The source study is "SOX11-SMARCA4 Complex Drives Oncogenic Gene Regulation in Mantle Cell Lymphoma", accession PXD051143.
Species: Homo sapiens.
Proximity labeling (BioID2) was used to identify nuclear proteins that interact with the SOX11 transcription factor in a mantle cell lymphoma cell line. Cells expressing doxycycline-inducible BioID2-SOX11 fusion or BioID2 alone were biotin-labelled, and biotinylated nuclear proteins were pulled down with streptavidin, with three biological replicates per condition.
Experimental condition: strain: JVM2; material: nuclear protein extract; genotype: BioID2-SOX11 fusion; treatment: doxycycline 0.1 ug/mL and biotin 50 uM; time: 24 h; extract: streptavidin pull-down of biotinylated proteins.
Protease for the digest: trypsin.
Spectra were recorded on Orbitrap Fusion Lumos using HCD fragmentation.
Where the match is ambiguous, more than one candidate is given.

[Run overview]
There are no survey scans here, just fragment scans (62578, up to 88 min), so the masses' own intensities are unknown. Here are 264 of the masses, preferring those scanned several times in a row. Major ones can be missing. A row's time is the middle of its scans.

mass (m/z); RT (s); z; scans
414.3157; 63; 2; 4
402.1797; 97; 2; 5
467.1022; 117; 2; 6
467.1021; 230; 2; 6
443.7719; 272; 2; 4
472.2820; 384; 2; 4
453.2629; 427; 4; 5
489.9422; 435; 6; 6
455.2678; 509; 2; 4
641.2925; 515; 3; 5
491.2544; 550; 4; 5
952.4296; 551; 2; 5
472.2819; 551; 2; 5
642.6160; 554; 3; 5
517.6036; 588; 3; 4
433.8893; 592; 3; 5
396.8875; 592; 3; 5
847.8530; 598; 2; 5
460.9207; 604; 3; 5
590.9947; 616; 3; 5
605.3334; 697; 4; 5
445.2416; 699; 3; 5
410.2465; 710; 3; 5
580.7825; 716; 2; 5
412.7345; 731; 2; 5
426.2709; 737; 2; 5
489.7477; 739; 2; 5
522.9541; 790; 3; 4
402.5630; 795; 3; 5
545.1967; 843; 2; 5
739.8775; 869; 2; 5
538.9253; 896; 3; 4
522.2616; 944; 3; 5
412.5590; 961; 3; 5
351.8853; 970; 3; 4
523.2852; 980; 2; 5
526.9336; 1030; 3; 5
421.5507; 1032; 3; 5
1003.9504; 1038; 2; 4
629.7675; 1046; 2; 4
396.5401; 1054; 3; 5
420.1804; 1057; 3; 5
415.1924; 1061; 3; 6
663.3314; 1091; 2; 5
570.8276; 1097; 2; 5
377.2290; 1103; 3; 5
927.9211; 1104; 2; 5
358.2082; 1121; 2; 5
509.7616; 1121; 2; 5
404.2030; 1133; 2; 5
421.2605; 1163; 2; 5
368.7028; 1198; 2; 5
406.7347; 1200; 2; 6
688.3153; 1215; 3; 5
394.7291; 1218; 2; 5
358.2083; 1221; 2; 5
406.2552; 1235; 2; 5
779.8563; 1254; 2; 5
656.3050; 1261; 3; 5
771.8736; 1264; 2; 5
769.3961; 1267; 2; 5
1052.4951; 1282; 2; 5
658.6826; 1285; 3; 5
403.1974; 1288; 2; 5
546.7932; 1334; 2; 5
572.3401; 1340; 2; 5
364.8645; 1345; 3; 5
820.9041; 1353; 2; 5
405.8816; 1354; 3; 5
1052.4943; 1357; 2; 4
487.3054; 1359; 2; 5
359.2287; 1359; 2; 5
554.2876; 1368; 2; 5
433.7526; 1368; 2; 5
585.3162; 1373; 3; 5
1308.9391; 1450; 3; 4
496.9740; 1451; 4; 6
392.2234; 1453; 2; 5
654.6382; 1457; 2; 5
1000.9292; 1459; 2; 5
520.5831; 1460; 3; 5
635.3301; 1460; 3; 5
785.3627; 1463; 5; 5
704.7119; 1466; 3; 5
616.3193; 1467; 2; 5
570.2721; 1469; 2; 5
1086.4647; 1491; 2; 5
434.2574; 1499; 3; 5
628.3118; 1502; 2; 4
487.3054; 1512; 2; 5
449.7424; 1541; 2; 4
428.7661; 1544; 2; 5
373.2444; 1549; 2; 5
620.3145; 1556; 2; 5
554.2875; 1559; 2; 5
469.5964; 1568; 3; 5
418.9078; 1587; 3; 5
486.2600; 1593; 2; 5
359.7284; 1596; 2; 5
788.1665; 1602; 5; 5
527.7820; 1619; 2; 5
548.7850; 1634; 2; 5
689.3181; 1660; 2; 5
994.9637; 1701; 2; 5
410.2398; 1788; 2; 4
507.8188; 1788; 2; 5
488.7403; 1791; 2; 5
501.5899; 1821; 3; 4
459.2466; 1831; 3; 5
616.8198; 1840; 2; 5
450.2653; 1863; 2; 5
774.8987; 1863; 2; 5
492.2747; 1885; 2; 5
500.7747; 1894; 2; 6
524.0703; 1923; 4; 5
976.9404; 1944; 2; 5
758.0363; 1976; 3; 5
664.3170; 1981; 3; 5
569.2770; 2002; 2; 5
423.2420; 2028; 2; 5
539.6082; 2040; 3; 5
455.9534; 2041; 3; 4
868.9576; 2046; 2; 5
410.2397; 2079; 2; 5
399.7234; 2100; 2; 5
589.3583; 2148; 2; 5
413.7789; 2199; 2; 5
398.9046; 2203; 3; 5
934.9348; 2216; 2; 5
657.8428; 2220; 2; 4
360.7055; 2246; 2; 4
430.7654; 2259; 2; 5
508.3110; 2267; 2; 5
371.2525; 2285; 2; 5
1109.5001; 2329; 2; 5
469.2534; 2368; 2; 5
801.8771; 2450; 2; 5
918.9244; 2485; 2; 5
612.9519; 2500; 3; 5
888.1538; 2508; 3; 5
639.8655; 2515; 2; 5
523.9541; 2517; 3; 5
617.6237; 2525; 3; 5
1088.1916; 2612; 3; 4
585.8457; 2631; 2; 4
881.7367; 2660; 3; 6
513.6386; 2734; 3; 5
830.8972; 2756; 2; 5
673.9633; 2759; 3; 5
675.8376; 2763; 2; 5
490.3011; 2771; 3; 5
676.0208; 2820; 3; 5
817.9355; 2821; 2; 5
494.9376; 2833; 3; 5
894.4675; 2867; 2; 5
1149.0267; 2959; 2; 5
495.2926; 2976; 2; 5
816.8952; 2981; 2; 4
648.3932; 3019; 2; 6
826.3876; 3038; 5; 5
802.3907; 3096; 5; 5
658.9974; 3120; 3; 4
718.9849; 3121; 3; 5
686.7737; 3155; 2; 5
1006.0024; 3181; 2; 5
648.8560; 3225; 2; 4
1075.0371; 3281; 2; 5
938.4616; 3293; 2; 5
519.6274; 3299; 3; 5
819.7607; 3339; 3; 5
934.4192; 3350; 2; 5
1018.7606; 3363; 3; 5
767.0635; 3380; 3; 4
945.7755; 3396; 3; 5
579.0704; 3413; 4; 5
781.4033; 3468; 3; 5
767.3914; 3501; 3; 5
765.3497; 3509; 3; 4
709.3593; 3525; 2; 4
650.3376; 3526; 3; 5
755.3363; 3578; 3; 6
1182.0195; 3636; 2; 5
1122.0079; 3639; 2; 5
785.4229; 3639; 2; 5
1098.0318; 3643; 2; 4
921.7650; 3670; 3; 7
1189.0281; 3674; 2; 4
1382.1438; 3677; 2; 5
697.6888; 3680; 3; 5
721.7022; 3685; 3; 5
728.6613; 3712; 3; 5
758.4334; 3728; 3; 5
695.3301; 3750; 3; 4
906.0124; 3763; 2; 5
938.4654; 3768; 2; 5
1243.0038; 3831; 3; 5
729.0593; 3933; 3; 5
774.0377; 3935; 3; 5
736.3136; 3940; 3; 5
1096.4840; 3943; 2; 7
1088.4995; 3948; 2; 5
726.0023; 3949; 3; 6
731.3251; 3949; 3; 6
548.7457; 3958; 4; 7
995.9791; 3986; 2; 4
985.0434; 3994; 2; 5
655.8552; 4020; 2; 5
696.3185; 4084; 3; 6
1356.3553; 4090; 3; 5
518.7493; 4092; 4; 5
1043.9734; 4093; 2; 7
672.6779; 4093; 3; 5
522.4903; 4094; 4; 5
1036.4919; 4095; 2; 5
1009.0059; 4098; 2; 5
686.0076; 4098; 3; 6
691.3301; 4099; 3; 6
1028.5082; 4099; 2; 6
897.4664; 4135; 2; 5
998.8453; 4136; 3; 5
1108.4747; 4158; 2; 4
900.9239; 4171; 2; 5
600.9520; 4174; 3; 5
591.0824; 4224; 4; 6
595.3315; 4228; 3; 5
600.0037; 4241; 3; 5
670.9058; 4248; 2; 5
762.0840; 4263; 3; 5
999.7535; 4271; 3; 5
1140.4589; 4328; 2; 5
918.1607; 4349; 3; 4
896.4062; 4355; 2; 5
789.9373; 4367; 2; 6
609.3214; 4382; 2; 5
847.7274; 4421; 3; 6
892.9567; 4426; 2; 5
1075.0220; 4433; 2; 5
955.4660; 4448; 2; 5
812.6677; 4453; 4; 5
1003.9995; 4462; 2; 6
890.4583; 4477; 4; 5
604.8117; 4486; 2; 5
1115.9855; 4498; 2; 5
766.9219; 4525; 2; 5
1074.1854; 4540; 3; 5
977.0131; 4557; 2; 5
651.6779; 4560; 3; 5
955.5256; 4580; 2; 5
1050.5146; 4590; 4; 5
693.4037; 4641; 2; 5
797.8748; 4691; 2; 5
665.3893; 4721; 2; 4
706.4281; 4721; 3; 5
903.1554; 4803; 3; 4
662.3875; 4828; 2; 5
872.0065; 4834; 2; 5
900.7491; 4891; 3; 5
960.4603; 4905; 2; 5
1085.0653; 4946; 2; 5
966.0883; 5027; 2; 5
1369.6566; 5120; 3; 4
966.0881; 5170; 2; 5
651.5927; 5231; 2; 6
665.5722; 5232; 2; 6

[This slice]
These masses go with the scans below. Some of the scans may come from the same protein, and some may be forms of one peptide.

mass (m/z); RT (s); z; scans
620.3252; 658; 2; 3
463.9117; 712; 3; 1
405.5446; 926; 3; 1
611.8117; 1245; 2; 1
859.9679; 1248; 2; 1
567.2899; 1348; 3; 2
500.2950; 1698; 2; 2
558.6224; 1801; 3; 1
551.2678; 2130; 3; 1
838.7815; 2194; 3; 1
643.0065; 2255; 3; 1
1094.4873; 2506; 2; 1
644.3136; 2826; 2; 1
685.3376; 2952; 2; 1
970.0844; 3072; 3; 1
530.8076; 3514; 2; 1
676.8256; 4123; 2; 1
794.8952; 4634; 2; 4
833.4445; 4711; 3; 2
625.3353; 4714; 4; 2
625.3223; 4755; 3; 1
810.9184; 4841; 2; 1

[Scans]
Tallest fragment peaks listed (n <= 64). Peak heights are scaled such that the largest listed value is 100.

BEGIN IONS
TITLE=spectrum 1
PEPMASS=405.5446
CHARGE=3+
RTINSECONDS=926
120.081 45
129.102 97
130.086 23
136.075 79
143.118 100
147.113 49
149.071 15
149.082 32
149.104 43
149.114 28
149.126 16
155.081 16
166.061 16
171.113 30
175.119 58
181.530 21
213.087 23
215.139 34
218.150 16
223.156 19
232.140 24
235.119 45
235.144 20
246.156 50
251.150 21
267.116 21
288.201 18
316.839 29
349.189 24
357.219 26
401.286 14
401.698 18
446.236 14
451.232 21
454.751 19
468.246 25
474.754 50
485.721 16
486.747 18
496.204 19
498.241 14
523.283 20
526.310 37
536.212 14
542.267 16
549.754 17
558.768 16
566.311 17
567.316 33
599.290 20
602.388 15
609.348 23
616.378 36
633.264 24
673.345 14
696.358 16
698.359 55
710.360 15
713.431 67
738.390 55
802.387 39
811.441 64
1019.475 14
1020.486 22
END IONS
Assignments:
y1+ 175.119
y4+ 526.310
y5+ 673.345
y6+ 802.387
y6++ 401.698
y7++ 451.232
y8++ 486.747
y5-CH4SO+ 609.348
y6-CH4SO+ 738.390
y8-CH4SO++ 454.751
y9-H2O++ 542.267
a2+ 215.139
Peptide call: IEAVEM(ox)HLTR
Confidence: 90%
Next best: nothing close
From: General transcription factor 3C polypeptide 4 (GTF3C4, Q9UKN8)
Probably mixed in: GIPHLVTHDAR (3+), giving b2+ 171.113, y2+ 246.156, y4+ 498.241, y5+ 599.290, y6+ 698.359, y7+ 811.441

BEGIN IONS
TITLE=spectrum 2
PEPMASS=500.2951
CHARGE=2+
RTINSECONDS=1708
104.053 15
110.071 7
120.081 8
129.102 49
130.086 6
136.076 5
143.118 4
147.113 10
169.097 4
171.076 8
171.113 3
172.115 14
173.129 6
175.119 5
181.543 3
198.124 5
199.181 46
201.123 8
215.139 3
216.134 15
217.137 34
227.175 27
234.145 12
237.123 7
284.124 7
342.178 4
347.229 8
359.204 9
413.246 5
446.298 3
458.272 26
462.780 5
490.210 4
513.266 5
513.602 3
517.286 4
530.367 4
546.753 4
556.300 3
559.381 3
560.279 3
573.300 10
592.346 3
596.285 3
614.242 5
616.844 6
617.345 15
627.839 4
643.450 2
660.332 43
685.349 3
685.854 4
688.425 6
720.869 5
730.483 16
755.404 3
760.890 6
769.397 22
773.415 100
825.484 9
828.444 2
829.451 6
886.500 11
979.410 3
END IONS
Assignments:
y1+ 175.119
y3+ 359.204
y4+ 458.272
y5+ 573.300
y6+ 660.332
y7+ 773.415
y8+ 886.500
b2+ 227.175
y3-NH3+ 342.178
y7-H2O+ 755.404
a2+ 199.181
int IS-CO 173.129
int IS 201.123
Peptide call: IIISDVPSR
Confidence: 99%
Next best: nothing close
From: HMG box transcription factor BBX (BBX, Q8WY36)

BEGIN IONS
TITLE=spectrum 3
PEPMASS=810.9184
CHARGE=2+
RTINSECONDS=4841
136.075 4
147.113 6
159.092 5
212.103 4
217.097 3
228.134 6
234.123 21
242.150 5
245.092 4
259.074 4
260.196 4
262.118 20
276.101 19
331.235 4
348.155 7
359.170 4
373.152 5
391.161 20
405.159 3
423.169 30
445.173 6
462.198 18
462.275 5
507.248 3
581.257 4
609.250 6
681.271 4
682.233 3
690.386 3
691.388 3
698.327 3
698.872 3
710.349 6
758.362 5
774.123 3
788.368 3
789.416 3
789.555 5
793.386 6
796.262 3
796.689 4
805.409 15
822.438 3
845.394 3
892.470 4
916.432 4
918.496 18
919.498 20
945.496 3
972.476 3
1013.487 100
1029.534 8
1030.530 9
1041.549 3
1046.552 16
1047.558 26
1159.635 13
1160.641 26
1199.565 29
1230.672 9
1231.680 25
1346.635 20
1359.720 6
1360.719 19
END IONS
Assignments:
y1+ 147.113
y2+ 260.196
y3+ 331.235
y4+ 462.275
y6+ 690.386
y7+ 805.409
y8+ 918.496
y9+ 1046.552
y10+ 1159.635
y11+ 1230.672
y12+ 1359.720
b2+ 262.118
b3+ 391.161
b4+ 462.198
y9-NH3+ 1029.534
b2-NH3+ 245.092
b3-H2O+ 373.152
b4-NH3+ 445.173
a2+ 234.123
int FEA 348.155
y8+ isotope 919.498
y9-NH3+ isotope 1030.530
Peptide call: NFEALQIDDIMAIK
Confidence: 99%
Next best: nothing close
From: HMG box transcription factor BBX (BBX, Q8WY36)
Probably mixed in: M(ox)QFWPASYLC(cam)FR (2+), giving b2+ 276.101, b3+ 423.169, b4+ 609.250, y5+ 758.362, y6+ 845.394, y7+ 916.432, y8+ 1013.487, y9+ 1199.565, y10+ 1346.635

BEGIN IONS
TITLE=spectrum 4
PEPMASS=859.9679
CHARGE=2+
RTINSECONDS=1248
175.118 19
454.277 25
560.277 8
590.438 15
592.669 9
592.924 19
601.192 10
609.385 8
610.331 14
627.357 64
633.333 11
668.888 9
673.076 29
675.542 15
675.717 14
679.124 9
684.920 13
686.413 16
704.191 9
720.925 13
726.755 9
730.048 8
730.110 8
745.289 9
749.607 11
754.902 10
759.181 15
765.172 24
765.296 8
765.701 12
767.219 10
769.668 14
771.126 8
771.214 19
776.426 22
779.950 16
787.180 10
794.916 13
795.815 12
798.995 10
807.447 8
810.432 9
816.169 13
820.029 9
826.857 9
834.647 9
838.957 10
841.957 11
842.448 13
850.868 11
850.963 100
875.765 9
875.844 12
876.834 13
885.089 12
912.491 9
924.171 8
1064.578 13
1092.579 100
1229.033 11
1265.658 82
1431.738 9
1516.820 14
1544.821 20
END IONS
Assignments:
y1+ 175.118
y5+ 627.357
y8+ 912.491
y12+ 1265.658
y12++ 633.333
y14++ 754.902
b4+ 454.277
b8+ 807.447
b11+ 1092.579
b14+ 1431.738
b15+ 1544.821
y5-NH3+ 610.331
y15-NH3++ 794.916
a11+ 1064.578
a15+ 1516.820
prec-H2O++ 850.963
Peptide call: LPSRPGAQGVEPQNLR
Confidence: 90%
Next best: nothing close
From: Transcriptional repressor p66-beta (GATAD2B, Q8WXI9)

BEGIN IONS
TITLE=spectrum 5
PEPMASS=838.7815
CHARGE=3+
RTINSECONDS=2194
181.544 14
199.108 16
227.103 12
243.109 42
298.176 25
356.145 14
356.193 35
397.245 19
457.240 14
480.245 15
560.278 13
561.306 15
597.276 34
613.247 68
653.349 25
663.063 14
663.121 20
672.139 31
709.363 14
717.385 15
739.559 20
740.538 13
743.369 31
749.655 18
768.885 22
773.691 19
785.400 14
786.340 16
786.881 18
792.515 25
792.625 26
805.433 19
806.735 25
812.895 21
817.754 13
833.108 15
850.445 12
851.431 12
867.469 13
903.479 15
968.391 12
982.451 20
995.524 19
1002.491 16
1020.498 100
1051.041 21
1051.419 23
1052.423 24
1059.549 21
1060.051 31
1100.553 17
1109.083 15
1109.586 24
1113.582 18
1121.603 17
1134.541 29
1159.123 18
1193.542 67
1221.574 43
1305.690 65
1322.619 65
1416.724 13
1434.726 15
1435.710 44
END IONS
Assignments:
y7+ 717.385
y11+ 1121.603
y11++ 561.306
y13+ 1305.690
y13++ 653.349
y14+ 1434.726
y17++ 867.469
y20++ 995.524
y21++ 1059.549
y22++ 1109.083
b2+ 199.108
b3+ 298.176
b4+ 397.245
y14-H2O+ 1416.724
y14-NH3++ 709.363
y21-NH3++ 1051.041
b9-H2O+ 850.445
b9-NH3+ 851.431
prec-NH3+++ 833.108
y21++ isotope 1060.051
y22++ isotope 1109.586
Peptide call: TPVVQNAASIVQ(deam)PSPAHVGQQGLSK
Confidence: 80%
Next best: TPVVQN(deam)AASIVQPSPAHVGQQGLSK [5%]
From: Transcriptional repressor p66-beta (GATAD2B, Q8WXI9)

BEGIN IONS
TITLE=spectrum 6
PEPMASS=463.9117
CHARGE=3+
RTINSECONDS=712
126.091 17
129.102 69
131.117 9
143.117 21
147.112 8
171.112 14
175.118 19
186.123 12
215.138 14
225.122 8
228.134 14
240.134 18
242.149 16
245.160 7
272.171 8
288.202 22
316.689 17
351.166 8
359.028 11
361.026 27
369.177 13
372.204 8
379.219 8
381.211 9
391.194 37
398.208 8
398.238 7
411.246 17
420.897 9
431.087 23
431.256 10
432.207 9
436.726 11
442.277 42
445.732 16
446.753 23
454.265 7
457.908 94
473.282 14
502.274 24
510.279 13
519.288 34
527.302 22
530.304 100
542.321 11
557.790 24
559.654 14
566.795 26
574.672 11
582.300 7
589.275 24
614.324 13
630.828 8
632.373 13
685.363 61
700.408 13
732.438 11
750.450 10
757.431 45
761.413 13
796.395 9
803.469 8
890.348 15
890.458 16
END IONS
Assignments:
y1+ 175.118
y3+ 391.194
y4+ 519.288
y5+ 632.373
y5++ 316.689
y6+ 761.413
y6++ 381.211
y7+ 890.458
y7++ 445.732
y8++ 502.274
y9++ 566.795
y10+++ 420.897
y6-H2O++ 372.204
y7-H2O++ 436.726
y9-H2O++ 557.790
b2-H2O+ 240.134
b3-H2O+ 369.177
prec-H2O+++ 457.908
Peptide call: EKEIEELKSER
Confidence: 99%
Next best: nothing close
From: Male-specific lethal 1 homolog (MSL1, Q68DK7)

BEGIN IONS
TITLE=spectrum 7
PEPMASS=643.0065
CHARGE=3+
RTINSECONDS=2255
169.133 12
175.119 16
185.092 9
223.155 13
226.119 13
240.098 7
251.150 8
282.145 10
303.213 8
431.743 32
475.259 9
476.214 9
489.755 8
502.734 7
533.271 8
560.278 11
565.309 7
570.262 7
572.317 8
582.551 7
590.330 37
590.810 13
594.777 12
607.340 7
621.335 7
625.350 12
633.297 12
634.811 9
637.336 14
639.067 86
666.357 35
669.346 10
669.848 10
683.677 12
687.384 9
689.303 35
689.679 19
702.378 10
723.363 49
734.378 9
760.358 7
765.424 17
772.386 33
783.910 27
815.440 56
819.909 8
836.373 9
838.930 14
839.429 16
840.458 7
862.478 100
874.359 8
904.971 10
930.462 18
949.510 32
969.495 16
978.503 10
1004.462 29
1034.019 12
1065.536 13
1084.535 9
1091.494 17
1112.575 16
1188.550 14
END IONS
Assignments:
y2+ 303.213
y4+ 565.309
y5+ 666.357
y6+ 765.424
y7+ 862.478
y7++ 431.743
y8+ 949.510
y8++ 475.259
y9+ 1112.575
y11++ 669.346
b5+ 590.330
b6+ 687.384
b7+ 815.440
b8+ 978.503
b8++ 489.755
b9+ 1065.536
b9++ 533.271
b5-H2O+ 572.317
prec-NH3+++ 637.336
int PQYS 476.214
y11++ isotope 669.848
Peptide call: KFNSLPQYSPVTFDRK
Confidence: 99%
Next best: nothing close
From: HMG box transcription factor BBX (BBX, Q8WY36)

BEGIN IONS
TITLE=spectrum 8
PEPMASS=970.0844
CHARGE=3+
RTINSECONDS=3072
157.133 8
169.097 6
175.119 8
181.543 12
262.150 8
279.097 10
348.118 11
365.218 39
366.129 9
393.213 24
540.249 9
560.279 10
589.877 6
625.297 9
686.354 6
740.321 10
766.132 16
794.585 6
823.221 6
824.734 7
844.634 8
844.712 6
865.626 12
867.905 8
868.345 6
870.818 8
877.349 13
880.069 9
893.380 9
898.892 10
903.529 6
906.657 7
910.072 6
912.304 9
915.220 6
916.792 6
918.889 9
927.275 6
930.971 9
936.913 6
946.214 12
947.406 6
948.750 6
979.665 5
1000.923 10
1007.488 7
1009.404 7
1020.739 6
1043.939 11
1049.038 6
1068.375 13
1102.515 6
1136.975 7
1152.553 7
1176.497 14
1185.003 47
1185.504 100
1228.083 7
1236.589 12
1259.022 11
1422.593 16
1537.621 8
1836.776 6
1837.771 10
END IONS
Assignments:
y1+ 175.119
y2+ 262.150
y5+ 625.297
y6+ 740.321
y12+ 1422.593
y13+ 1537.621
y16+ 1836.776
y16++ 918.889
y18++ 1043.939
y21++ 1185.003
b4+ 393.213
b5+ 540.249
y21-NH3++ 1176.497
a4+ 365.218
prec-CH4SO+++ 948.750
y21++ isotope 1185.504
y16+ isotope 1837.771
Peptide call: (pyro)-QPAIM(ox)PGQSYGLEDGSC(cam)SYKDFSESR
Confidence: 90%
Next best: nothing close
From: Heterogeneous nuclear ribonucleoprotein L (HNRNPL, P14866)

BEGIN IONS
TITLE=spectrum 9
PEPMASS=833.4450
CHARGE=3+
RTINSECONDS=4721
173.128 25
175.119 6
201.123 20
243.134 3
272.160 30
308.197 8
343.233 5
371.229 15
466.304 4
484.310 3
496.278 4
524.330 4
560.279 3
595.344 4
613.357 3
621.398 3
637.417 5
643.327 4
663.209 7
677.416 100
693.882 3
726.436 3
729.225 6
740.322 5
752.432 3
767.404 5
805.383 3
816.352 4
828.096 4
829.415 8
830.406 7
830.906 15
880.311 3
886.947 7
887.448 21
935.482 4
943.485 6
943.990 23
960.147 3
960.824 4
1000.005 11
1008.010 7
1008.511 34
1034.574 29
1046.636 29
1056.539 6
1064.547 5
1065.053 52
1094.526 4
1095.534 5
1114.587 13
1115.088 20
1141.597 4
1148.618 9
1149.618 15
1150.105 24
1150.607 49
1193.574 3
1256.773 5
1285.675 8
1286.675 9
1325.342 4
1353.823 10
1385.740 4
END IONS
Assignments:
y1+ 175.119
y4+ 524.330
y5+ 637.417
y6+ 752.432
y9+ 1034.574
y10+ 1148.618
y11+ 1285.675
y14++ 830.406
y15++ 886.947
y16++ 943.485
y17++ 1008.010
y18++ 1064.547
y20++ 1149.618
b2+ 201.123
b3+ 272.160
b4+ 371.229
b5+ 484.310
b6+ 613.357
b7+ 726.436
b10+ 1114.587
b5-H2O+ 466.304
b6-H2O+ 595.344
a2+ 173.128
a4+ 343.233
y14++ isotope 830.906
y11+ isotope 1286.675
Peptide call: SIAVLELIC(cam)DVHNPGQDLVIHR
Confidence: 99%
Next best: nothing close
From: General transcription factor 3C polypeptide 4 (GTF3C4, Q9UKN8)

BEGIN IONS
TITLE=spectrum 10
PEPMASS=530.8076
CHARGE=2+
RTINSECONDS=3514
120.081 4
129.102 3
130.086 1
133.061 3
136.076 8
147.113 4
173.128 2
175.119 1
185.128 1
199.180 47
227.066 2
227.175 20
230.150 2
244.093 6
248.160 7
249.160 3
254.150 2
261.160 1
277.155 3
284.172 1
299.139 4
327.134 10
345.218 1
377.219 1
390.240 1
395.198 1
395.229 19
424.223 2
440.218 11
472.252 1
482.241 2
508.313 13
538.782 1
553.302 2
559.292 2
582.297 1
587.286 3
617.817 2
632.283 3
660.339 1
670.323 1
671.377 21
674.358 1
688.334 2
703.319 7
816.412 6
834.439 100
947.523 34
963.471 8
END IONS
Assignments:
y1+ 147.113
y2+ 248.160
y3+ 395.229
y4+ 508.313
y5+ 671.377
y6+ 834.439
y7+ 947.523
b2+ 227.175
b3+ 390.240
b4+ 553.302
y1-H2O+ 129.102
y1-NH3+ 130.086
y2-H2O+ 230.150
y3-H2O+ 377.219
a2+ 199.180
int LY-CO 249.160
int IF 261.160
int LY 277.155
int YY-CO 299.139
int YY 327.134
int YIF 424.223
int LYY 440.218
int YYIF 587.286
immonium F 120.081
immonium Y 136.076
Peptide call: ILYYIFTK
Confidence: 99%
Next best: nothing close
From: Leukocyte receptor cluster member 8 (LENG8, Q96PV6)

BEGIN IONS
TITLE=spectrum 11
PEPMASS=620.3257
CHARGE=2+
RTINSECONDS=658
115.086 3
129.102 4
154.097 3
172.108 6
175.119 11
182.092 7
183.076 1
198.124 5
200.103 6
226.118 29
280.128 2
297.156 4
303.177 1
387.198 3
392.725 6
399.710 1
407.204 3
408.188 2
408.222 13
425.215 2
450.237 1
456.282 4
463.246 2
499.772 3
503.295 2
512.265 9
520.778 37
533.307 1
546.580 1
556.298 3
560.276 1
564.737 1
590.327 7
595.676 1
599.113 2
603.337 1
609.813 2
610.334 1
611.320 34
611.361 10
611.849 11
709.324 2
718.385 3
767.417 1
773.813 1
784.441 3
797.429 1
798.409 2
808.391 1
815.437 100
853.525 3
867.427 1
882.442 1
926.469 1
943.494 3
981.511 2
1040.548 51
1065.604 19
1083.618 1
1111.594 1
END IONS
Assignments:
y1+ 175.119
y2+ 303.177
y4+ 503.295
y5+ 590.327
y6+ 718.385
y7+ 815.437
y7++ 408.222
y8+ 943.494
y9+ 1040.548
y9++ 520.778
y10+ 1111.594
y10++ 556.298
b2+ 200.103
b3+ 297.156
b4+ 425.215
y7-H2O+ 797.429
y7-NH3+ 798.409
y7-NH3++ 399.710
y8-NH3+ 926.469
y8-H2O++ 463.246
y9-NH3++ 512.265
b2-H2O+ 182.092
b2-NH3+ 183.076
b3-NH3+ 280.128
b4-H2O+ 407.204
b4-NH3+ 408.188
a2+ 172.108
prec-H2O++ 611.320
int PQ-CO 198.124
int PQ 226.118
Peptide call: QAPQPQSSLQR
Confidence: 99%
Next best: nothing close
From: Transcriptional repressor p66-beta (GATAD2B, Q8WXI9)

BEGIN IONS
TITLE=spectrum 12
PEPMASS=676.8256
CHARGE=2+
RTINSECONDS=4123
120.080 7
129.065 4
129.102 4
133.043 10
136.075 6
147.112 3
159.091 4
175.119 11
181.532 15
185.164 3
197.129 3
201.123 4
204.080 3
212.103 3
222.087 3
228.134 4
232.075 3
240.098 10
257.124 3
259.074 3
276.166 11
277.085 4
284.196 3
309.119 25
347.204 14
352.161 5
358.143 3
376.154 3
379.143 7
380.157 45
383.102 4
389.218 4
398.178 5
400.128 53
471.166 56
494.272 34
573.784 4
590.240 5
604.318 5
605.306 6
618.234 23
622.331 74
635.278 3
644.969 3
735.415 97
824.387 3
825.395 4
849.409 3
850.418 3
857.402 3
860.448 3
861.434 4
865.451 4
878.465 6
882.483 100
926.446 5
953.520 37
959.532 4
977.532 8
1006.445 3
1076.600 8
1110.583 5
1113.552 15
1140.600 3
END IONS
Assignments:
y1+ 175.119
y2+ 276.166
y3+ 347.204
y4+ 494.272
y5+ 622.331
y6+ 735.415
y7+ 882.483
y8+ 953.520
y9+ 1113.552
b2+ 240.098
b3+ 400.128
b4+ 471.166
b5+ 618.234
b8+ 1006.445
y5-H2O+ 604.318
y5-NH3+ 605.306
y7-NH3+ 865.451
b2-H2O+ 222.087
b3-NH3+ 383.102
a2+ 212.103
a5+ 590.240
int C(cam)A-CO 204.080
int C(cam)A 232.075
int C(cam)AF 379.143
int FIQ 389.218
immonium F 120.080
immonium C(cam) 133.043
Peptide call: (pyro)-QQC(cam)AFIQFATR
Confidence: 99%
Next best: nothing close
From: Pre-mRNA-splicing factor RBM22 (RBM22, Q9NW64)

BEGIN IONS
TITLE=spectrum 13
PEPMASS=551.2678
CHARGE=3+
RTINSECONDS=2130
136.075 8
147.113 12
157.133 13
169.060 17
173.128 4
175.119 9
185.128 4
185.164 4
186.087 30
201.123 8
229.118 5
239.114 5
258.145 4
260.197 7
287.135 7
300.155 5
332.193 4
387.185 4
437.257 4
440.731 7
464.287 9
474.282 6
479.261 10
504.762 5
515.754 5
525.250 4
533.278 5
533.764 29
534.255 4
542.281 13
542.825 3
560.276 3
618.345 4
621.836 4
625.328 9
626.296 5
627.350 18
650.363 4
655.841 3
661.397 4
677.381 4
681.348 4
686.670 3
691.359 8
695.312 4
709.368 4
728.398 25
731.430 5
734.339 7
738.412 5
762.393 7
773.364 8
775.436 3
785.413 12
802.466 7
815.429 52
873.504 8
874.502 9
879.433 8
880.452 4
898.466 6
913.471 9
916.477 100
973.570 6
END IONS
Assignments:
y1+ 147.113
y3+ 332.193
y4+ 479.261
y5+ 626.296
y6+ 773.364
y6++ 387.185
y12++ 734.339
b2+ 185.128
b6+ 650.363
b8+ 879.433
y2-NH3+ 258.145
y6-CH4SO+ 709.368
a2+ 157.133
Peptide call: AITHLNNN(deam)FM(ox)FGQK
Confidence: 50%
Next best: AITHLNN(deam)NFM(ox)FGQK [35%]
From: Heterogeneous nuclear ribonucleoprotein L (HNRNPL, P14866)

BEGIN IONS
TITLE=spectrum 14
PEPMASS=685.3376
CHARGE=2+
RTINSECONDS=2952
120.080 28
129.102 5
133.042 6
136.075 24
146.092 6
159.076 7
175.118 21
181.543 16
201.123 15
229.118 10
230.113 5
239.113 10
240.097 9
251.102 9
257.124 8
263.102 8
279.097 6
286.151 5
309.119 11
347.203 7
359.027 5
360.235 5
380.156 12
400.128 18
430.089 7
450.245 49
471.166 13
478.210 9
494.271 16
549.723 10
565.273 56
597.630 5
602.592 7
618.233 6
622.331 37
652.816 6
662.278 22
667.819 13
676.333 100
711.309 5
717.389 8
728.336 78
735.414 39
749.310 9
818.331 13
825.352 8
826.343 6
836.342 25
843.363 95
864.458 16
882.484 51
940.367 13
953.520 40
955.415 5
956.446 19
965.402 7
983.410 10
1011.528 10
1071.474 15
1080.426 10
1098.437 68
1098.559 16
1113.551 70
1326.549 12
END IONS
Relative to scan 12, the neutral mass is about 17.02 Da heavier. Shared peaks include scan 12's y1+, y3+, y4+, y5+, y6+, y7+, y8+ and y9+. Moved by the same mass: scan 12's b2+ to 257.124.
Assignments:
y1+ 175.118
y3+ 347.203
y4+ 494.271
y5+ 622.331
y6+ 735.414
y7+ 882.484
y8+ 953.520
y9+ 1113.551
b2+ 257.124
b2-H2O+ 239.113
b2-NH3+ 240.097
b3-NH3+ 400.128
b4-NH3+ 471.166
b5-NH3+ 618.233
prec-H2O++ 676.333
immonium F 120.080
immonium C(cam) 133.042
Peptide call: QQC(cam)AFIQFATR
Confidence: 99%
Next best: nothing close
From: Pre-mRNA-splicing factor RBM22 (RBM22, Q9NW64)

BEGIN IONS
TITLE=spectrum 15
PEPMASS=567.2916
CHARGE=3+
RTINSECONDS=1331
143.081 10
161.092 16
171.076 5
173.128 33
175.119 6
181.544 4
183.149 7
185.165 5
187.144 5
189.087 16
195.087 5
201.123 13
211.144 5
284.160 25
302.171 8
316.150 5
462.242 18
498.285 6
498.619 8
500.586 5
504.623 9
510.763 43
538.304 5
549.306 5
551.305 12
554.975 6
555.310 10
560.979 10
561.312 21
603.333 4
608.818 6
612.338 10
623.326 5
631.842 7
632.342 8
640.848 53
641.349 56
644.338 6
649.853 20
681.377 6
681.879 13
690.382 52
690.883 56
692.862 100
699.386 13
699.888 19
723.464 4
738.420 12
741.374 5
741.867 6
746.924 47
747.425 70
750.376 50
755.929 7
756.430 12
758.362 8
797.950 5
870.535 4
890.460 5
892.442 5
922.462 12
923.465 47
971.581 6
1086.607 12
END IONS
Assignments:
y1+ 175.119
y9++ 551.305
y10++ 608.818
y11++ 644.338
y12++ 692.862
y12+++ 462.242
y13++ 750.376
y13+++ 500.586
b2+ 201.123
b3+ 316.150
y13-H2O++ 741.374
y13-NH3++ 741.867
a2+ 173.128
Peptide call: SLDPADERDDVLAKR
Confidence: 90%
Next best: nothing close
From: Transcriptional repressor p66-beta (GATAD2B, Q8WXI9)

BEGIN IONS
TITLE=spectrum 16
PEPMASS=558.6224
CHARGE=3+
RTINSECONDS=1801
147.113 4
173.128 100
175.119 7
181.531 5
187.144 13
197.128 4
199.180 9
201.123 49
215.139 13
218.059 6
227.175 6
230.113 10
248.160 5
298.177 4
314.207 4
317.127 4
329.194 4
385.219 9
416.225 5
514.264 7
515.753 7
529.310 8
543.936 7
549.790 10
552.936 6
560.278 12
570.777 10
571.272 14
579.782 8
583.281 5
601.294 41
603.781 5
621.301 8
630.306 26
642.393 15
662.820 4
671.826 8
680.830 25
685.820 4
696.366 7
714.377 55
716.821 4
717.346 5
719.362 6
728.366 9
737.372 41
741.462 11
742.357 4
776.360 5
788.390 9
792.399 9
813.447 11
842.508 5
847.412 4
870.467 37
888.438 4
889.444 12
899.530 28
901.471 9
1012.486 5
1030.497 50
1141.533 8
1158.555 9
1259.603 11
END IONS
Assignments:
y1+ 147.113
y2+ 248.160
y3+ 385.219
y4+ 514.264
y5+ 601.294
y6+ 714.377
y7+ 813.447
y8+ 870.467
y9+ 1030.497
y9++ 515.753
y10+ 1158.555
y10++ 579.782
y11+ 1259.603
y11++ 630.306
y12++ 680.830
y13++ 737.372
b2+ 201.123
b3+ 314.207
y5-H2O+ 583.281
y6-H2O+ 696.366
y9-H2O+ 1012.486
y10-NH3+ 1141.533
y10-H2O++ 570.777
y10-NH3++ 571.272
y11-H2O++ 621.301
y12-H2O++ 671.826
y13-H2O++ 728.366
a2+ 173.128
int LT-CO 187.144
int LT-H2O 197.128
int LL-CO 199.180
int LT 215.139
int C(cam)G 218.059
int LL 227.175
int TQ 230.113
int C(cam)GV 317.127
Peptide call: SLLTTQC(cam)GVISEHTK
Confidence: 99%
Next best: nothing close
From: Ataxin-7-like protein 3 (ATXN7L3, Q14CW9)

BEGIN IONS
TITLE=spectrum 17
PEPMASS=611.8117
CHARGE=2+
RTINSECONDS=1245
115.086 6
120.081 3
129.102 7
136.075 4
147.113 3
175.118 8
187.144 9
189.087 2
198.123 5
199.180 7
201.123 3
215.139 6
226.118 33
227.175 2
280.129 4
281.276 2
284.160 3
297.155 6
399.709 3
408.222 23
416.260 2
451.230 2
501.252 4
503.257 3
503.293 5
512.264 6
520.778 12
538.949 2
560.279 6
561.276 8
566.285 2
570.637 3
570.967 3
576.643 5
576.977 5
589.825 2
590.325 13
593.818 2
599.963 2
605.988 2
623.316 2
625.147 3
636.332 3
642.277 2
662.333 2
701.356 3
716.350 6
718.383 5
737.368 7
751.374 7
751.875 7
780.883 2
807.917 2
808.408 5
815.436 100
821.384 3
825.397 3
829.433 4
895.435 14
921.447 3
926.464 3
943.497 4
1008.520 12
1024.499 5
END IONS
Relative to scan 11, this peptide measures about 17.03 Da lighter. The peaks in common include that scan's y1+, y4+, y5+, y6+, y7+, y7++, y8+ and y9++. Moved by the same mass: scan 11's b3+ to 280.129.
Assignments:
y1+ 175.118
y3+ 416.260
y4+ 503.293
y5+ 590.325
y6+ 718.383
y7+ 815.436
y7++ 408.222
y8+ 943.497
y9++ 520.778
b3+ 280.129
y6-NH3+ 701.356
y7-NH3++ 399.709
y8-NH3+ 926.464
y9-NH3++ 512.264
int PQ-CO 198.123
int SL 201.123
int PQ 226.118
int APQ 297.155
int PQPQ 451.230
Peptide call: (pyro)-QAPQPQSSLQR
Confidence: 99%
Next best: nothing close
From: Transcriptional repressor p66-beta (GATAD2B, Q8WXI9)

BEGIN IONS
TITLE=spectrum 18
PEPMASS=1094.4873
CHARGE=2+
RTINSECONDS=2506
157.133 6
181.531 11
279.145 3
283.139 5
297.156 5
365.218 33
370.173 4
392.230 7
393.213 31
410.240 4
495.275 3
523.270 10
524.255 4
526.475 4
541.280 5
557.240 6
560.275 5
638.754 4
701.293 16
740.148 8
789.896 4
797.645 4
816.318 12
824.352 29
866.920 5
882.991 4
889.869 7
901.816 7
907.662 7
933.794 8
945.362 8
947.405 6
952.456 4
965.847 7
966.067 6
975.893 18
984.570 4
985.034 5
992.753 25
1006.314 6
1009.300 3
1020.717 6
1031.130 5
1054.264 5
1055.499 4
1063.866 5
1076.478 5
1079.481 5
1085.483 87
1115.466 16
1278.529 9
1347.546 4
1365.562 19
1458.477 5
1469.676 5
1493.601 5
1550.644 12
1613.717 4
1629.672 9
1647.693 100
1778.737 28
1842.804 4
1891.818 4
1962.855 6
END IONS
Assignments:
y4+ 557.240
y6+ 701.293
y7+ 816.318
y8+ 945.362
y10+ 1115.466
y11+ 1278.529
y12+ 1365.562
y14+ 1550.644
y15+ 1647.693
y15++ 824.352
y16+ 1778.737
y16++ 889.869
y17+ 1891.818
y18+ 1962.855
b3+ 297.156
b4+ 410.240
b5+ 541.280
y12-H2O+ 1347.546
y15-H2O+ 1629.672
b3-H2O+ 279.145
b4-H2O+ 392.230
b4-NH3+ 393.213
b5-H2O+ 523.270
b5-NH3+ 524.255
b10-H2O+ 1055.499
b14-H2O+ 1469.676
b16-H2O+ 1613.717
prec-H2O++ 1085.483
int PGQ 283.139
int PGQS 370.173
Peptide call: QPAIMPGQSYGLEDGSC(cam)SYK
Confidence: 99%
Next best: nothing close
From: Heterogeneous nuclear ribonucleoprotein L (HNRNPL, P14866)

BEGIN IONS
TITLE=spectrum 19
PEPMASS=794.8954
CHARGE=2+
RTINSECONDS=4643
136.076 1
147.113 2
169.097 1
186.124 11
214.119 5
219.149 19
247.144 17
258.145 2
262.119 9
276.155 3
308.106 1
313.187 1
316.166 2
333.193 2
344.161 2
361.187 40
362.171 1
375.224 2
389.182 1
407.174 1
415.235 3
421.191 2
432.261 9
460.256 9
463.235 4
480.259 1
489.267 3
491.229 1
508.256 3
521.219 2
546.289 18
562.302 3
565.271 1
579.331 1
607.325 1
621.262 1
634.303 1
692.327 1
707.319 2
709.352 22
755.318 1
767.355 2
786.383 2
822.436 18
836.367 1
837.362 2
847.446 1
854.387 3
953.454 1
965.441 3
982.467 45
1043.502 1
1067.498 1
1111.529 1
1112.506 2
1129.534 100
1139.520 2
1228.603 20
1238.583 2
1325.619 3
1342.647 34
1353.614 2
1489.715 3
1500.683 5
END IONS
Assignments:
y1+ 147.113
y2+ 276.155
y3+ 375.224
y4+ 489.267
y5+ 546.289
y6+ 709.352
y7+ 822.436
y8+ 982.467
y9+ 1129.534
y9++ 565.271
y10+ 1228.603
y11+ 1342.647
y12+ 1489.715
b2+ 247.144
b3+ 361.187
b4+ 460.256
b5+ 607.325
b6+ 767.355
b8+ 1043.502
y2-H2O+ 258.145
y6-NH3+ 692.327
y8-NH3+ 965.441
y9-H2O+ 1111.529
y9-NH3+ 1112.506
y11-NH3+ 1325.619
b3-NH3+ 344.161
a2+ 219.149
a3+ 333.193
a4+ 432.261
a5+ 579.331
prec-NH3++ 786.383
int NV-CO 186.124
int NV 214.119
int FN 262.119
int FC(cam) 308.106
int VFC(cam) 407.174
int FC(cam)L 421.191
int FNVF 508.256
int NVFC(cam) 521.219
immonium Y 136.076
Peptide call: VFNVFC(cam)LYGNVEK
Confidence: 99%
Next best: nothing close
From: Heterogeneous nuclear ribonucleoprotein L (HNRNPL, P14866)

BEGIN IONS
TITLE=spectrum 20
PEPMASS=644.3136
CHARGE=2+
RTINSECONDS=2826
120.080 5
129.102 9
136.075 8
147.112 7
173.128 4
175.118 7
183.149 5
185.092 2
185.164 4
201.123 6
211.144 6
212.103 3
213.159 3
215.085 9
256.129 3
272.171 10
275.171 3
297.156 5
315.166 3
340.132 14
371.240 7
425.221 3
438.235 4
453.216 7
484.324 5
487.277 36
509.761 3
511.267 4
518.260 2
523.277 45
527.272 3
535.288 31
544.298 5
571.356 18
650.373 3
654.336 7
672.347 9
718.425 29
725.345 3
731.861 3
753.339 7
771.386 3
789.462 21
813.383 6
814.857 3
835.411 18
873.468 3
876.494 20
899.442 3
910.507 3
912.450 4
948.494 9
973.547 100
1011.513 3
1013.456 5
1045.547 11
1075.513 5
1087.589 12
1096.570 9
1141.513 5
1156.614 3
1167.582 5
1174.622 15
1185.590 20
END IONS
Assignments:
y1+ 147.112
y2+ 275.171
y3+ 438.235
y4+ 535.288
y5+ 672.347
y6+ 835.411
y7+ 948.494
y8+ 1045.547
y8++ 523.277
b3+ 340.132
b4+ 453.216
b6+ 753.339
b8+ 1013.456
b9+ 1141.513
y1-H2O+ 129.102
y4-NH3+ 518.260
a2+ 215.085
a4+ 425.221
a6+ 725.345
int PLYH 511.267
int PLYHPY 771.386
immonium Y 136.075
Peptide call: C(pyrocam)VPLYHPYQK
Confidence: 75%
Next best: nothing close
From: General transcription factor 3C polypeptide 4 (GTF3C4, Q9UKN8), if the peptide is right

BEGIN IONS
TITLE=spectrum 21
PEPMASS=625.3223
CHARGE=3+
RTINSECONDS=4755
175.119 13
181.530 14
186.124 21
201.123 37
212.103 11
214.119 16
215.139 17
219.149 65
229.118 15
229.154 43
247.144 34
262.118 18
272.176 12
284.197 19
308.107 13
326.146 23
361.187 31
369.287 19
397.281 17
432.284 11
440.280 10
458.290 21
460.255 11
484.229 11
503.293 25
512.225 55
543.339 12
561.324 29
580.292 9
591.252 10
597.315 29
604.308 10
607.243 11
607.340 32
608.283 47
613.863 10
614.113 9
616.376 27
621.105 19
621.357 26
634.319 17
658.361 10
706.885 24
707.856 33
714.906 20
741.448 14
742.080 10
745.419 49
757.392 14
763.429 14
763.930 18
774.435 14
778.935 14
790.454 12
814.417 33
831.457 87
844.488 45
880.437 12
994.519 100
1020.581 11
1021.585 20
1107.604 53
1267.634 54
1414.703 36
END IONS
Against scan 19, this peptide measures about 285.17 Da heavier. The peaks in common include that scan's b2+, b3+ and b4+. Moved by the same mass: scan 19's y1+ to 432.284 (y3+ here), y2+ to 561.324 (y4+ here), y4+ to 774.435 (y6+ here), y5+ to 831.457 (y7+ here), y6+ to 994.519 (y8+ here).
Assignments:
y3+ 432.284
y4+ 561.324
y6+ 774.435
y7+ 831.457
y8+ 994.519
y9+ 1107.604
y10+ 1267.634
y10++ 634.319
y11+ 1414.703
y11++ 707.856
y12++ 757.392
y13++ 814.417
b2+ 247.144
b3+ 361.187
b4+ 460.255
b7+ 880.437
y2-NH3+ 229.154
a2+ 219.149
int NV-CO 186.124
int VE-CO 201.123
int NV 214.119
int VE 229.118
int FN 262.118
int FC(cam) 308.107
Peptide call: VFNVFC(cam)LYGNVEK(cm)VK
Confidence: 65%
Next best: VFNVFC(cam)LYGNVEKVK(cm) [5%]
From: Heterogeneous nuclear ribonucleoprotein L (HNRNPL, P14866), if the peptide is right

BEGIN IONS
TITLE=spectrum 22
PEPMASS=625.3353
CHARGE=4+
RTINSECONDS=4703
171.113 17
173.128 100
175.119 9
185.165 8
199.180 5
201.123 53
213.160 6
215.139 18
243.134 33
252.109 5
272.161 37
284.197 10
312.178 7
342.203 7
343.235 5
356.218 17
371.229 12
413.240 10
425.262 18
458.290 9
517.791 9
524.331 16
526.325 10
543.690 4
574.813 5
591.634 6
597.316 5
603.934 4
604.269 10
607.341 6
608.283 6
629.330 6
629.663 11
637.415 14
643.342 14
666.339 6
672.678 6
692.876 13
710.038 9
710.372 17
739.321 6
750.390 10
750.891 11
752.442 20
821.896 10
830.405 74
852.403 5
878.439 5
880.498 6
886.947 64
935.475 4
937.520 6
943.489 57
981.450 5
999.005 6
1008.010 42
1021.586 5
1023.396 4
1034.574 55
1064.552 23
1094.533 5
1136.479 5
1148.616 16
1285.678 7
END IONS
The same neutral mass as scan 9, in a different charge state and at about the same time. Shared peaks include scan 9's y9+, y10+, y11+, y14++, y15++, y16++, y17++ and y18++.
Assignments:
y1+ 175.119
y2+ 312.178
y3+ 425.262
y4+ 524.331
y5+ 637.415
y6+ 752.442
y7+ 880.498
y8+ 937.520
y9+ 1034.574
y9++ 517.791
y10+ 1148.616
y10++ 574.813
y11+ 1285.678
y11++ 643.342
y12++ 692.876
y13++ 750.390
y14++ 830.405
y15++ 886.947
y15+++ 591.634
y16++ 943.489
y16+++ 629.330
y17++ 1008.010
y18++ 1064.552
y18+++ 710.038
b2+ 201.123
b3+ 272.161
b4+ 371.229
y14-NH3++ 821.896
y15-NH3++ 878.439
y17-H2O++ 999.005
a2+ 173.128
a4+ 343.235
int AV 171.113
int VL-CO 185.165
int VL 213.160
int LE-CO 215.139
int LE 243.134
int HN 252.109
int IAV 284.197
int VLE 342.203
int LEL 356.218
int AVLE 413.240
y16+++ isotope 629.663
y18+++ isotope 710.372
y13++ isotope 750.891
Peptide call: SIAVLELIC(cam)DVHNPGQDLVIHR
Confidence: 99%
Next best: nothing close
From: General transcription factor 3C polypeptide 4 (GTF3C4, Q9UKN8)

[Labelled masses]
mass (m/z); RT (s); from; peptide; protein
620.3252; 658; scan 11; QAPQPQSSLQR; GATAD2B
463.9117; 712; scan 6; EKEIEELKSER; MSL1
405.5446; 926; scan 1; IEAVEM(ox)HLTR; GTF3C4
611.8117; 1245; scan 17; (pyro)-QAPQPQSSLQR; GATAD2B
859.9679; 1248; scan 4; LPSRPGAQGVEPQNLR; GATAD2B
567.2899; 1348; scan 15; SLDPADERDDVLAKR; GATAD2B
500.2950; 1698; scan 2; IIISDVPSR; BBX
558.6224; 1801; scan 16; SLLTTQC(cam)GVISEHTK; ATXN7L3
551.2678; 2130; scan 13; AITHLNNN(deam)FM(ox)FGQK (site uncertain); HNRNPL
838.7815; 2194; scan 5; TPVVQNAASIVQ(deam)PSPAHVGQQGLSK (site uncertain); GATAD2B
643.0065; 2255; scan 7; KFNSLPQYSPVTFDRK; BBX
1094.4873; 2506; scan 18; QPAIMPGQSYGLEDGSC(cam)SYK; HNRNPL
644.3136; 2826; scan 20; C(pyrocam)VPLYHPYQK (uncertain); GTF3C4, if the peptide is right
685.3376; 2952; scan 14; QQC(cam)AFIQFATR; RBM22
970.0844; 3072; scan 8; (pyro)-QPAIM(ox)PGQSYGLEDGSC(cam)SYKDFSESR; HNRNPL
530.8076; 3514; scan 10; ILYYIFTK; LENG8
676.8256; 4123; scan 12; (pyro)-QQC(cam)AFIQFATR; RBM22
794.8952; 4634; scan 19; VFNVFC(cam)LYGNVEK; HNRNPL
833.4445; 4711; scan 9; SIAVLELIC(cam)DVHNPGQDLVIHR; GTF3C4
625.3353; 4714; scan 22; SIAVLELIC(cam)DVHNPGQDLVIHR; GTF3C4
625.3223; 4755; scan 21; VFNVFC(cam)LYGNVEK(cm)VK (uncertain); HNRNPL, if the peptide is right
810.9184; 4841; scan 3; NFEALQIDDIMAIK; BBX

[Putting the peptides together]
- Scans 1, 9 and 22: 2 peptides of General transcription factor 3C polypeptide 4 (GTF3C4, Q9UKN8). These scans cover residues 85-106 and 676-685 of its 822 residues. Scan 20 may belong here too.
- Scans 2, 3 and 7: 3 peptides of HMG box transcription factor BBX (BBX, Q8WY36). These scans cover residues 372-385, 417-425 and 696-711 of its 941 residues.
- Scans 4, 5, 11, 15 and 17: 4 peptides of Transcriptional repressor p66-beta (GATAD2B, Q8WXI9). These scans cover residues 17-31, 200-240 and 510-520 of its 593 residues.
- Scans 8, 13, 18 and 19: 4 peptides of Heterogeneous nuclear ribonucleoprotein L (HNRNPL, P14866). These scans cover residues 399-411, 435-448 and 456-481 of its 589 residues. Scan 21 may belong here too.